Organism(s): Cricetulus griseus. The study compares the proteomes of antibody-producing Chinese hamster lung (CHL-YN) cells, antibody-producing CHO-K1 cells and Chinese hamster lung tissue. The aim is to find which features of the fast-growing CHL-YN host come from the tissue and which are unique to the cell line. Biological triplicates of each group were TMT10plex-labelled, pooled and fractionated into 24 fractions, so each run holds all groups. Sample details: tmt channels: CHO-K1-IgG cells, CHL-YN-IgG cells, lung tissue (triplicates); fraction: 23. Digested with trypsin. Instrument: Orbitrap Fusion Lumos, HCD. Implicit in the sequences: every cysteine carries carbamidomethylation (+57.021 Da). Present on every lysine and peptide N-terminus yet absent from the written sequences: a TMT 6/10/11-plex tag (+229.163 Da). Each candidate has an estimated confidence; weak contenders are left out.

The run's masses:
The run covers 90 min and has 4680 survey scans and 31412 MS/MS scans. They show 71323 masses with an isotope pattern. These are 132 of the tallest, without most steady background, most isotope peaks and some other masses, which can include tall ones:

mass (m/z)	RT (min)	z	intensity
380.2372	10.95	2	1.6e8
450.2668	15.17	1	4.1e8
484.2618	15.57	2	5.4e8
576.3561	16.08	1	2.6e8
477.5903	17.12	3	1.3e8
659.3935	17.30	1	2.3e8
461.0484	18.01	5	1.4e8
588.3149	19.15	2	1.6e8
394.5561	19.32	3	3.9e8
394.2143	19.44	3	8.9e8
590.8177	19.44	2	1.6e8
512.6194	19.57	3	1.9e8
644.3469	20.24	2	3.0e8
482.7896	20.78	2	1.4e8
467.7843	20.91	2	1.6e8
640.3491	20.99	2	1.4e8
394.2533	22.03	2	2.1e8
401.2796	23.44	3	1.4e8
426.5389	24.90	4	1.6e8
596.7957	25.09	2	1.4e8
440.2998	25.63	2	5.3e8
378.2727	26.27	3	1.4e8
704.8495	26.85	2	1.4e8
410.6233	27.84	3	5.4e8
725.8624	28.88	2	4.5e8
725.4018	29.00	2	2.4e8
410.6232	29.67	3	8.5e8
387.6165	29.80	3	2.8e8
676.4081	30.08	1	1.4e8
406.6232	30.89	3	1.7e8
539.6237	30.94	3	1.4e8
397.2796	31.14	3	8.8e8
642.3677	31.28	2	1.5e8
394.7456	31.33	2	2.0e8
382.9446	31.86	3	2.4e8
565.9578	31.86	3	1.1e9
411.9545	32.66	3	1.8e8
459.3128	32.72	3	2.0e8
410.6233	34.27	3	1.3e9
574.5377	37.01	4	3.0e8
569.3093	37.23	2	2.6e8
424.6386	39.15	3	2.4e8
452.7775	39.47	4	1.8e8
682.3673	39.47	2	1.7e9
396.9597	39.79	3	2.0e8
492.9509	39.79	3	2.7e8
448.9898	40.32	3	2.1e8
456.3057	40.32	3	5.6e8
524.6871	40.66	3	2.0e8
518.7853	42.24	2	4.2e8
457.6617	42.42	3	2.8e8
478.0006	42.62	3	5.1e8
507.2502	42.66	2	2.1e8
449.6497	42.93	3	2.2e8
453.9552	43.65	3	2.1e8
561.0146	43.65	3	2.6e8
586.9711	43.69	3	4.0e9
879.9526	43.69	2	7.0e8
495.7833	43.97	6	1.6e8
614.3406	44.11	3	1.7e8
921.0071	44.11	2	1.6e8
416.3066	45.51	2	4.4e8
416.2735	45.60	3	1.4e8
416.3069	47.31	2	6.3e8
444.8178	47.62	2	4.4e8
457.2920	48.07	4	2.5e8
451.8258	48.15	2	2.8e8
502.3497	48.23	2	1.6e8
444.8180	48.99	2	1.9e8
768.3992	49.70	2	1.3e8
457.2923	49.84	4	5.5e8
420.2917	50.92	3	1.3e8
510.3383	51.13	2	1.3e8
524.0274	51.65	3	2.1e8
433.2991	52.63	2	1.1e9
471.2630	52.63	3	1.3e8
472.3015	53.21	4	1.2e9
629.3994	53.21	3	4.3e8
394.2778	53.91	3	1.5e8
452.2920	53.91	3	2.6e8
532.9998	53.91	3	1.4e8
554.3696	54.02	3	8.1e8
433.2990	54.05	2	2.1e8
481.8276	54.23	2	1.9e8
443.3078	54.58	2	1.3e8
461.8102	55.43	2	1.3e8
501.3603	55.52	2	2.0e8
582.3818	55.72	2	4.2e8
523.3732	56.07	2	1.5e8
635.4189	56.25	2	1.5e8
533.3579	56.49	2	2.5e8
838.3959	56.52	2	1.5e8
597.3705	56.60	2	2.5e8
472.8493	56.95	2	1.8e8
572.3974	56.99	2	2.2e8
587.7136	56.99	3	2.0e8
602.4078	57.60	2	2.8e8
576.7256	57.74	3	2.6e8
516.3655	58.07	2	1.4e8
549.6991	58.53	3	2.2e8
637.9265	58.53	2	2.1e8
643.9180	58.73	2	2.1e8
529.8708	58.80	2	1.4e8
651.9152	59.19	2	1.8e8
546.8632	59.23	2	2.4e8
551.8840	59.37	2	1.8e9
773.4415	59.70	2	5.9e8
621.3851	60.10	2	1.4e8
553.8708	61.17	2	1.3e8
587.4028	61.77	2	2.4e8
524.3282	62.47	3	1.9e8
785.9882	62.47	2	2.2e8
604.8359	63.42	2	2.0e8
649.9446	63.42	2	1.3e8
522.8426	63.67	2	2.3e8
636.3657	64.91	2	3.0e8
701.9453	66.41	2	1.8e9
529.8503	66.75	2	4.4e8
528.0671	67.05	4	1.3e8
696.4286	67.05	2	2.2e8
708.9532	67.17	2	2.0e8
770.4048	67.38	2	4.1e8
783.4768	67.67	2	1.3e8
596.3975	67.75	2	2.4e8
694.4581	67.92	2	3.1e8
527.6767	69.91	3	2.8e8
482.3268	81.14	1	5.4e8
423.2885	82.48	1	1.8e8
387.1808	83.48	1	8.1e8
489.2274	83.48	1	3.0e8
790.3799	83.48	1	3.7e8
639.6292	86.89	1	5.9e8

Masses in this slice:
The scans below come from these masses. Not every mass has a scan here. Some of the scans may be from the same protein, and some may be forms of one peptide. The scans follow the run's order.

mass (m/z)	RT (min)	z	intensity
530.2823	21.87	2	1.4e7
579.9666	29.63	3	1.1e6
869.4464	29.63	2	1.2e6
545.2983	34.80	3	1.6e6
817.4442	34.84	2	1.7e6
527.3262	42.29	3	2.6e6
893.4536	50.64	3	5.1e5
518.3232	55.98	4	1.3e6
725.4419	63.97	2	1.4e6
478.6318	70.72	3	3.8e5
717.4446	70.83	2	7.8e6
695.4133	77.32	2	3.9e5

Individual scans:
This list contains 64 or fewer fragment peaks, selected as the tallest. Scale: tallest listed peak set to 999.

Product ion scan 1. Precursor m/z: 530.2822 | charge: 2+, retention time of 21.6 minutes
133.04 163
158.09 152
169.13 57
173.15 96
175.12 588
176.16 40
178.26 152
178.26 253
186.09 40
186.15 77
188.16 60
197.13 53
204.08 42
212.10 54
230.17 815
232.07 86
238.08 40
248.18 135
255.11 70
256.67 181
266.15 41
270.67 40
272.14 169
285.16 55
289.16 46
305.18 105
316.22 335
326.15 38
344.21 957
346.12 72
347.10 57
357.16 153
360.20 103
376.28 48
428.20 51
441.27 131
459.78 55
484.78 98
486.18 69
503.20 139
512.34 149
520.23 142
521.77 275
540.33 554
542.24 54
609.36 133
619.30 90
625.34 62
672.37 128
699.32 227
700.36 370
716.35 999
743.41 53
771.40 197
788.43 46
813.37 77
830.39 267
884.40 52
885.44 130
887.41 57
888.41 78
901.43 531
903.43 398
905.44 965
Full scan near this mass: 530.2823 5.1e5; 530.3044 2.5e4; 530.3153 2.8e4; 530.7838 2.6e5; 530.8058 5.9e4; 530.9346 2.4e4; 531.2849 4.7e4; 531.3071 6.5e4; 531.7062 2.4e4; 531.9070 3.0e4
Assigned peaks:
  175.12 y1 +R
  289.16 y2 +N
  360.20 y3 +A
  520.23 y4 +C
  619.30 y5 +V
  716.35 y6 +P
  344.21 b1 +N
  441.27 b2 +P
  540.33 b3 +V
  700.36 b4 +C
  771.40 b5 +A
  885.44 b6 +N
  158.09 y1-17
  272.14 y2-17
  503.20 y4-17
  699.32 y6-17
  316.22 a1
  512.34 a3
  672.37 a4
  743.41 a5
  521.77 p-17(2+)
  169.13 int(PV-28)
  186.09 int(AN)
  197.13 int(PV)
  204.08 int(CA-28)
  232.07 int(CA)
  346.12 int(CAN)
  357.16 int(PVC)
  428.20 int(PVCA)
  542.24 int(PVCAN)
  133.04 C(cam) immonium
  230.17 cleaved tag
Likeliest peptide: NPVCANR
Probability: 0.99

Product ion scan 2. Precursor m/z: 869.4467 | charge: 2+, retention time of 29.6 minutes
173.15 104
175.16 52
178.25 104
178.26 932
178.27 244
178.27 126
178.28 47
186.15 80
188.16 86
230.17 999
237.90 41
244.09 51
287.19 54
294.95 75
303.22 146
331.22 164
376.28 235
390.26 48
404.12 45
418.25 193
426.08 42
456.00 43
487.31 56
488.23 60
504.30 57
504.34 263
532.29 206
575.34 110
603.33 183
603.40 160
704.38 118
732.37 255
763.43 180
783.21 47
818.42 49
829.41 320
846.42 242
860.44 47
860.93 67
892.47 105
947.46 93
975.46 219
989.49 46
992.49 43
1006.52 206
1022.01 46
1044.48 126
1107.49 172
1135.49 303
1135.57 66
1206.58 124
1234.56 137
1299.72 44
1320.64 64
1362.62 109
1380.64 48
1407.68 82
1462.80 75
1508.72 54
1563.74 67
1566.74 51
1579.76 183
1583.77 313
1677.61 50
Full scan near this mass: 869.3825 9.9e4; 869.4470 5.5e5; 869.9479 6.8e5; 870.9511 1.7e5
Assigned peaks:
  376.28 y1 +K
  504.34 y2 +Q
  603.40 y3 +V
  763.43 y4 +C
  892.47 y5 +E
  1006.52 y6 +N
  1135.57 y7 +E
  1320.64 y9 +NA
  1407.68 y10 +S
  331.22 b1 +T
  418.25 b2 +S
  532.29 b3 +N
  603.33 b4 +A
  732.37 b5 +E
  846.42 b6 +N
  975.46 b7 +E
  1135.49 b8 +C
  1234.56 b9 +V
  1362.62 b10 +Q
  487.31 y2-17
  989.49 y6-17
  303.22 a1
  390.26 a2
  504.30 a3
  575.34 a4
  704.38 a5
  818.42 a6
  947.46 a7
  1107.49 a8
  860.44 p-18(2+)
  860.93 p-17(2+)
  244.09 int(EN)
  404.12 int(NEC)
  230.17 cleaved tag
Likeliest peptide: TSNAENECVQK
Probability: 0.99

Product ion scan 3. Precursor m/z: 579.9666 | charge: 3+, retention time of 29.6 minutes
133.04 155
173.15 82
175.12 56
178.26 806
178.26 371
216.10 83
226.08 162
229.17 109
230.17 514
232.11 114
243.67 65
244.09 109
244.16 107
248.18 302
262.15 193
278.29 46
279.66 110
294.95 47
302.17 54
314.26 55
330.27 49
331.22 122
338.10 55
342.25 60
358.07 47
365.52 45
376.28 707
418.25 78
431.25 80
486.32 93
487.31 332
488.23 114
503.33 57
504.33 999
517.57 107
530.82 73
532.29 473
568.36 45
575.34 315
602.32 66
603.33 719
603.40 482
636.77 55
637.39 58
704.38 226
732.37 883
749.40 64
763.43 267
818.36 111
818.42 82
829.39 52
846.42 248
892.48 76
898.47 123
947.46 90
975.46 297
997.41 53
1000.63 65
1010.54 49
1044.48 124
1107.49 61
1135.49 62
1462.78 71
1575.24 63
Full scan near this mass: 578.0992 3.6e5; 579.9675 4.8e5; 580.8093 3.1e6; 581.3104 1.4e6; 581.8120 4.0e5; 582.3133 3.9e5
Same neutral mass as scan 2, in a different charge state and at about the same time. Recurring here: scan 2's b6, b7, b8, y1, y2, y3, y4 and y5.
Assigned peaks:
  376.28 y1 +K
  504.33 y2 +Q
  603.40 y3 +V
  763.43 y4 +C
  892.48 y5 +E
  331.22 b1 +T
  418.25 b2 +S
  532.29 b3 +N
  603.33 b4 +A
  732.37 b5 +E
  846.42 b6 +N
  975.46 b7 +E
  1135.49 b8 +C
  486.32 y2-18
  487.31 y2-17
  244.16 y2-17(2+)
  829.39 b6-17
  575.34 a4
  704.38 a5
  818.42 a6
  947.46 a7
  1107.49 a8
  216.10 int(EN-28)
  226.08 int(EN-18)
  244.09 int(EN)
  133.04 C(cam) immonium
  230.17 cleaved tag
Likeliest peptide: TSNAENECVQK
Probability: 0.99

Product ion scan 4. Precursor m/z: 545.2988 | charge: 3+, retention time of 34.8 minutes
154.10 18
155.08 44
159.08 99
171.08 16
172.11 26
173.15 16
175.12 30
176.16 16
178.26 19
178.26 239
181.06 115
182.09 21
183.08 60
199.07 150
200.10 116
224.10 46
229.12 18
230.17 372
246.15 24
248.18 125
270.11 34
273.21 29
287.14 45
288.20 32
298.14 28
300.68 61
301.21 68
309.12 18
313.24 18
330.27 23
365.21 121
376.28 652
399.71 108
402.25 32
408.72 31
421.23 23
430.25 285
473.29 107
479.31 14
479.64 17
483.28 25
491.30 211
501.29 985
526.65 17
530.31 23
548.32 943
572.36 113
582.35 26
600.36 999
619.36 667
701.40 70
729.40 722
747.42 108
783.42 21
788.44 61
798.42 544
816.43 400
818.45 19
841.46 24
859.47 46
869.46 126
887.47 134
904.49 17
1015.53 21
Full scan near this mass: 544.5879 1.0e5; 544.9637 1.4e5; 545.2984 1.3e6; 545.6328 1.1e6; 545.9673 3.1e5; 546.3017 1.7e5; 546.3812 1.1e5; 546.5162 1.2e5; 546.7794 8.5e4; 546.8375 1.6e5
Assigned peaks:
  376.28 y1 +K
  491.30 y2 +D
  246.15 y2(2+)
  548.32 y3 +G
  619.36 y4 +A
  747.42 y5 +Q
  301.21 b1 +A
  430.25 b2 +E
  501.29 b3 +A
  600.36 b4 +V
  729.40 b5 +E
  816.43 b6 +S
  887.47 b7 +A
  1015.53 b8 +Q
  530.31 y3-18
  365.21 y5-18(2+)
  483.28 b3-18
  582.35 b4-18
  798.42 b6-18
  869.46 b7-18
  273.21 a1
  402.25 a2
  473.29 a3
  572.36 a4
  701.40 a5
  788.44 a6
  859.47 a7
  159.08 int(SA)
  172.11 int(AQ-28)
  200.10 int(AQ)
  229.12 int(VE)
  287.14 int(SAQ)
  230.17 cleaved tag
Likeliest peptide: AEAVESAQAGDK
Probability: 0.99

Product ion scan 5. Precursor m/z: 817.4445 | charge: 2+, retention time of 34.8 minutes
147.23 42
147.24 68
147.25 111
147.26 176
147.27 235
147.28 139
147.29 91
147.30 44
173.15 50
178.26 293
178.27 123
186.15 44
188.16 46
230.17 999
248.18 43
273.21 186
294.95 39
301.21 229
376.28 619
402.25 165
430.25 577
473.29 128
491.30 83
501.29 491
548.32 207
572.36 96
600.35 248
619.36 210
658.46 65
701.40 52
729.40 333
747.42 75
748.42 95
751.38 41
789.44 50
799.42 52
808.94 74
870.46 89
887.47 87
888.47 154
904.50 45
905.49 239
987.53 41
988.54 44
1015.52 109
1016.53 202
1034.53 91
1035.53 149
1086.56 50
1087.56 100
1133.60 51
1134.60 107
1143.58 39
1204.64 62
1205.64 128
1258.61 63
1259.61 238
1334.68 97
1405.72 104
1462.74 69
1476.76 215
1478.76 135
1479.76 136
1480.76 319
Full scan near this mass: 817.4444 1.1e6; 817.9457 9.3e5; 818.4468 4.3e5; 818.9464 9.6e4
The same neutral mass as scan 4, at another charge and at about the same time. Shared peaks include that scan's b5, b7, b8, y1, y2, y3, y4 and y5.
Assigned peaks:
  376.28 y1 +K
  491.30 y2 +D
  548.32 y3 +G
  619.36 y4 +A
  747.42 y5 +Q
  905.49 y7 +SA
  1034.53 y8 +E
  1133.60 y9 +V
  1204.64 y10 +A
  301.21 b1 +A
  430.25 b2 +E
  501.29 b3 +A
  600.35 b4 +V
  729.40 b5 +E
  887.47 b7 +SA
  1015.52 b8 +Q
  1086.56 b9 +A
  1143.58 b10 +G
  1258.61 b11 +D
  888.47 y7-17
  1016.53 y8-18
  273.21 a1
  402.25 a2
  473.29 a3
  572.36 a4
  701.40 a5
  987.53 a8
  230.17 cleaved tag
  988.54 a8 isotope
Likeliest peptide: AEAVESAQAGDK
Probability: 0.99

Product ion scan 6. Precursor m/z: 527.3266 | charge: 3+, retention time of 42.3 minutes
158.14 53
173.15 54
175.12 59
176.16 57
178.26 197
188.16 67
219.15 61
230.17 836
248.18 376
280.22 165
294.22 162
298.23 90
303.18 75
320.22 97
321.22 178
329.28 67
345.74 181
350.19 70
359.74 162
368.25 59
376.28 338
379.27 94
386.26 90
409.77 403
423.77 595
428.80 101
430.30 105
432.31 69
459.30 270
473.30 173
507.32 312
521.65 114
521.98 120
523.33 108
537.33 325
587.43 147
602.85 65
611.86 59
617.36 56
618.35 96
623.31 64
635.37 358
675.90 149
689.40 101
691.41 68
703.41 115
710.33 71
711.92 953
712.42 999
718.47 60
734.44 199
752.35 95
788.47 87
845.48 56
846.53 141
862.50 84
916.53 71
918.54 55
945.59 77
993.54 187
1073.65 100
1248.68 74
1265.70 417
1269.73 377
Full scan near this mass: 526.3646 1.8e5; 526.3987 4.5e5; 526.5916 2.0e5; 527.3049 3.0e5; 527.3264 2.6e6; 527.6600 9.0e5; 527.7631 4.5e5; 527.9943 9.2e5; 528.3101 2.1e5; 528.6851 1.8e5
Assigned peaks:
  376.28 y1 +K
  507.32 y2 +M
  635.37 y3 +Q
  734.44 y4 +V
  862.50 y5 +Q
  993.54 y6 +M
  587.43 b1 +K
  294.22 b1(2+)
  718.47 b2 +M
  359.74 b2(2+)
  846.53 b3 +Q
  423.77 b3(2+)
  945.59 b4 +V
  473.30 b4(2+)
  1073.65 b5 +Q
  537.33 b5(2+)
  602.85 b6(2+) +M
  617.36 y3-18
  618.35 y3-17
  845.48 y5-17
  521.65 p-17(3+)
  230.17 cleaved tag
  521.98 p-17(3+) isotope
Likeliest peptide: KMQVQMK
Probability: 0.99

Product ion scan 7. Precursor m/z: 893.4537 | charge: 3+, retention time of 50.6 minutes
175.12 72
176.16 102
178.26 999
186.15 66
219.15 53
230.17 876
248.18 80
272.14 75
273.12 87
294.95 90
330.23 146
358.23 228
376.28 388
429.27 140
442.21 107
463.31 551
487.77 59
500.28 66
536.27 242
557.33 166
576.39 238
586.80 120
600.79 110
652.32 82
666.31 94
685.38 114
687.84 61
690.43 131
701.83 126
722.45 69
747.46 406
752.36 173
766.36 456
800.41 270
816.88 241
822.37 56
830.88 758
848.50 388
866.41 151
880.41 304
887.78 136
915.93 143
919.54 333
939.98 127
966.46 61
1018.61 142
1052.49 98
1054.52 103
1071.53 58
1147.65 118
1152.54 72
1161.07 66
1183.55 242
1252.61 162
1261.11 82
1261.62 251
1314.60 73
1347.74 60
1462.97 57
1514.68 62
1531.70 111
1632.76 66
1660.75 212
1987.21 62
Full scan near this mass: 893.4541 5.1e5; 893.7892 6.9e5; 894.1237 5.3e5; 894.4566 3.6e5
Assigned peaks:
  376.28 y1 +K
  463.31 y2 +S
  576.39 y3 +L
  690.43 y4 +N
  747.46 y5 +G
  848.50 y6 +T
  919.54 y7 +A
  1018.61 y8 +V
  1147.65 y9 +E
  1347.74 y11 +AE
  939.98 y15(2+)
  1161.07 y19(2+)
  358.23 b1 +Q
  429.27 b2 +A
  557.33 b3 +Q
  685.38 b4 +Q
  800.41 b5 +D
  1071.53 b7 +RD
  536.27 b7(2+)
  600.79 b8(2+) +E
  666.31 b9(2+) +M
  701.83 b10(2+) +A
  1531.70 b11 +E
  766.36 b11(2+)
  1660.75 b12 +E
  830.88 b12(2+)
  880.41 b13(2+) +V
  915.93 b14(2+) +A
  966.46 b15(2+) +T
  1152.54 y19-17(2+)
  1054.52 b7-17
  1183.55 b8-17
  1314.60 b9-17
  1514.68 b11-17
  822.37 b12-17(2+)
  330.23 a1
  1632.76 a12
  887.78 p-17(3+)
  272.14 int(DR)
  273.12 int(TGN)
  230.17 cleaved tag
Likeliest peptide: QAQQDRDEMAEEVATGNLSK
Probability: 0.99

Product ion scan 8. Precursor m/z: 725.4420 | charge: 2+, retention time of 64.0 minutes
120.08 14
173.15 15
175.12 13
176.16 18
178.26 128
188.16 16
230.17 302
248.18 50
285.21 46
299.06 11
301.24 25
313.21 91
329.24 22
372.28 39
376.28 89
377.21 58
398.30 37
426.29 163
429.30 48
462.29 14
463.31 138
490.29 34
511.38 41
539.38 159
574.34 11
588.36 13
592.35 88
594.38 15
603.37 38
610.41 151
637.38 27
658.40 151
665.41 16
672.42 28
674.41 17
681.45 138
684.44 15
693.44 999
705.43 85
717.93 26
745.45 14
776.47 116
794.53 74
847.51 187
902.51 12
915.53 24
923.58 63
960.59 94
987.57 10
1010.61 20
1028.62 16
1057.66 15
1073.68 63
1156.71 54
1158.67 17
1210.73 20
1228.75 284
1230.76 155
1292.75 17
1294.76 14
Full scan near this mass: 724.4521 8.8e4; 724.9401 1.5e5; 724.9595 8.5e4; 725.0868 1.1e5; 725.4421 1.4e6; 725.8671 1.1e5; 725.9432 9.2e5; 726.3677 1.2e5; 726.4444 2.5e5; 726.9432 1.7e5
Assigned peaks:
  376.28 y1 +K
  463.31 y2 +S
  592.35 y3 +E
  705.43 y4 +L
  776.47 y5 +A
  847.51 y6 +A
  960.59 y7 +I
  1073.68 y8 +L
  377.21 b1 +M(ox)
  490.29 b2 +L
  603.37 b3 +I
  674.41 b4 +A
  745.45 b5 +A
  987.57 b7 +LE
  574.34 y3-18
  426.29 b2-64
  539.38 b3-64
  610.41 b4-64
  681.45 b5-64
  794.53 b6-64
  923.58 b7-64
  1010.61 b8-64
  462.29 a2
  693.44 p-64(2+)
  230.17 cleaved tag
Likeliest peptide: M(ox)LIAALESK
Probability: 0.99

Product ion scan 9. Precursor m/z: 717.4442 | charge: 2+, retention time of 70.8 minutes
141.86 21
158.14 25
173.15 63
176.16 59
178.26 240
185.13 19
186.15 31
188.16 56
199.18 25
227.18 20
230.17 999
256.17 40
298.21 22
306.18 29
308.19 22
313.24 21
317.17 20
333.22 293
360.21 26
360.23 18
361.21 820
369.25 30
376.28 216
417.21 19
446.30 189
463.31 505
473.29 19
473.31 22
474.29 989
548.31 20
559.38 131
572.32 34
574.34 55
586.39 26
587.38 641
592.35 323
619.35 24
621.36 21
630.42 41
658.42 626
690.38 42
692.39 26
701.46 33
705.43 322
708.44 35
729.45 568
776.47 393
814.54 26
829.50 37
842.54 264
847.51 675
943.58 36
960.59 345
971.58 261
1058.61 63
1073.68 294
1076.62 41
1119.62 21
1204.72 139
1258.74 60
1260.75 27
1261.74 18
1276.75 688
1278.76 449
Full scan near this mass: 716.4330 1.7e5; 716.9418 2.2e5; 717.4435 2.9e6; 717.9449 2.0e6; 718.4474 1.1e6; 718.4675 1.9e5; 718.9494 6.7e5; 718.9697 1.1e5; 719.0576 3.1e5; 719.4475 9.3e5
Relative to scan 8, this peptide measures about 16.00 Da lighter. The peaks in common include that scan's y1, y2, y3, y4, y5, y6, y7 and y8. Shifted by that mass: that scan's b1 to 361.21, b2 to 474.29, b3 to 587.38, b4 to 658.42, b5 to 729.45.
Assigned peaks:
  376.28 y1 +K
  463.31 y2 +S
  592.35 y3 +E
  705.43 y4 +L
  776.47 y5 +A
  847.51 y6 +A
  960.59 y7 +I
  1073.68 y8 +L
  361.21 b1 +M
  474.29 b2 +L
  587.38 b3 +I
  658.42 b4 +A
  729.45 b5 +A
  842.54 b6 +L
  971.58 b7 +E
  1058.61 b8 +S
  574.34 y3-18
  829.50 y6-18
  333.22 a1
  446.30 a2
  559.38 a3
  630.42 a4
  701.46 a5
  814.54 a6
  943.58 a7
  708.44 p-18(2+)
  185.13 int(IA)
  199.18 int(LI-28)
  227.18 int(LI)
  256.17 int(IAA)
  298.21 int(LIA)
  369.25 int(LIAA)
  230.17 cleaved tag
Likeliest peptide: MLIAALESK
Probability: 0.99

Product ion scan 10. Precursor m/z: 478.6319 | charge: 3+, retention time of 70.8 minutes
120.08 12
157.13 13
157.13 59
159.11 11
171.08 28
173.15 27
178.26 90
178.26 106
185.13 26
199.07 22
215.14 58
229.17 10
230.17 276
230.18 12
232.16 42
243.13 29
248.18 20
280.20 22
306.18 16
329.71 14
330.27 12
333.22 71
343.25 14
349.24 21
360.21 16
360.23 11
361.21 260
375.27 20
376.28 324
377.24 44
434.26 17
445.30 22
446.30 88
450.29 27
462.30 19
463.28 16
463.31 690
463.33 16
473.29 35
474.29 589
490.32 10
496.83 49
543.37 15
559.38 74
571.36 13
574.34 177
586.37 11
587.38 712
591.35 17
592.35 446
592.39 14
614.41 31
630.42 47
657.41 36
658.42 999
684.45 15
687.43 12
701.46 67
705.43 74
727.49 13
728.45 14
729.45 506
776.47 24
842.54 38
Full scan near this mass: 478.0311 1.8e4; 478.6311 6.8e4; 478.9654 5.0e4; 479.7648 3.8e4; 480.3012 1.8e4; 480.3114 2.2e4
The same neutral mass as scan 9, at another charge and at about the same time. The peaks in common include that scan's b4, b5, b6, y1, y2, y3, y4 and y5.
Assigned peaks:
  376.28 y1 +K
  463.31 y2 +S
  232.16 y2(2+)
  592.35 y3 +E
  705.43 y4 +L
  776.47 y5 +A
  361.21 b1 +M
  474.29 b2 +L
  587.38 b3 +I
  658.42 b4 +A
  729.45 b5 +A
  842.54 b6 +L
  445.30 y2-18
  574.34 y3-18
  687.43 y4-18
  333.22 a1
  446.30 a2
  559.38 a3
  630.42 a4
  701.46 a5
  157.13 int(IA-28)
  185.13 int(IA)
  215.14 int(LE-28)
  243.13 int(LE)
  230.17 cleaved tag
Likeliest peptide: MLIAALESK
Probability: 0.99

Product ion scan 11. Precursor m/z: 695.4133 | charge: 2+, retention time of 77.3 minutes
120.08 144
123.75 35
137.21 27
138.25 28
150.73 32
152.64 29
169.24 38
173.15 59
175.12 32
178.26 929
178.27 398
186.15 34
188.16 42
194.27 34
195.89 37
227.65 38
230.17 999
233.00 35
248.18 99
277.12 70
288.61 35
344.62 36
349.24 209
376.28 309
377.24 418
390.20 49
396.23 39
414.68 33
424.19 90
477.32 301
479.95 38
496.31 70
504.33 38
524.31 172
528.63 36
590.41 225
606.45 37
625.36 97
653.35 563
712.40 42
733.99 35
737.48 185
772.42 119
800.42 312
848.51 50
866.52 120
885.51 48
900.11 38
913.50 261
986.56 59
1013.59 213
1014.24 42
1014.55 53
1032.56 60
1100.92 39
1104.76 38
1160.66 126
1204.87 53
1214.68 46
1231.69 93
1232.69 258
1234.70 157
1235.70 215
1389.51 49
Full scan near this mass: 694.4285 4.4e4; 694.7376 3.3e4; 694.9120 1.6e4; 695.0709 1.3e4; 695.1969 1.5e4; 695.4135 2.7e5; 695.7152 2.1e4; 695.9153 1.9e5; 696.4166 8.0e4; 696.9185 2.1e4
Assigned peaks:
  376.28 y1 +K
  477.32 y2 +T
  590.41 y3 +L
  737.48 y4 +F
  866.52 y5 +E
  1013.59 y6 +F
  377.24 b1 +F
  524.31 b2 +F
  653.35 b3 +E
  800.42 b4 +F
  913.50 b5 +L
  1014.55 b6 +T
  848.51 y5-18
  349.24 a1
  496.31 a2
  625.36 a3
  772.42 a4
  885.51 a5
  986.56 a6
  277.12 int(FE)
  390.20 int(EFL)
  424.19 int(FEF)
  120.08 F immonium
  230.17 cleaved tag
Likeliest peptide: FFEFLTK
Probability: 0.99

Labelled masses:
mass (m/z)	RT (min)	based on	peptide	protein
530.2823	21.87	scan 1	NPVCANR	Mcm6
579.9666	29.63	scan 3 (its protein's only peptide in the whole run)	TSNAENECVQK	Ccdc9b (rests on one peptide)
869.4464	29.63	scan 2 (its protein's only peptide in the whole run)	TSNAENECVQK	Ccdc9b (rests on one peptide)
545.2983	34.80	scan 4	AEAVESAQAGDK	Mcm6
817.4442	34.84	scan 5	AEAVESAQAGDK	Mcm6
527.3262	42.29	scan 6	KMQVQMK	Myosin, heavy polypeptide 14 (A0A8C2LEB2)
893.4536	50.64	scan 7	QAQQDRDEMAEEVATGNLSK	Myosin, heavy polypeptide 14 (A0A8C2LEB2)
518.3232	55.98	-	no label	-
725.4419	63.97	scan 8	M(ox)LIAALESK	Myosin, heavy polypeptide 14 (A0A8C2LEB2)
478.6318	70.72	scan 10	MLIAALESK	Myosin, heavy polypeptide 14 (A0A8C2LEB2)
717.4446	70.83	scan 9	MLIAALESK	Myosin, heavy polypeptide 14 (A0A8C2LEB2)
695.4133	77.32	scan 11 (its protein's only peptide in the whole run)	FFEFLTK	D-dopachrome decarboxylase (G3HY03) (rests on one peptide)

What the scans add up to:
- Scans 1, 4 and 5: 2 peptides of DNA replication licensing factor MCM6 (Mcm6, A0A8C2MPK3). These scans cover residues 182-188 and 230-241 of its 821 residues.
- Scans 6, 7, 8, 9 and 10: 3 peptides of Myosin, heavy polypeptide 14 (A0A8C2LEB2). These scans cover residues 1701-1707, 1757-1776 and 1866-1874 of its 2031 residues.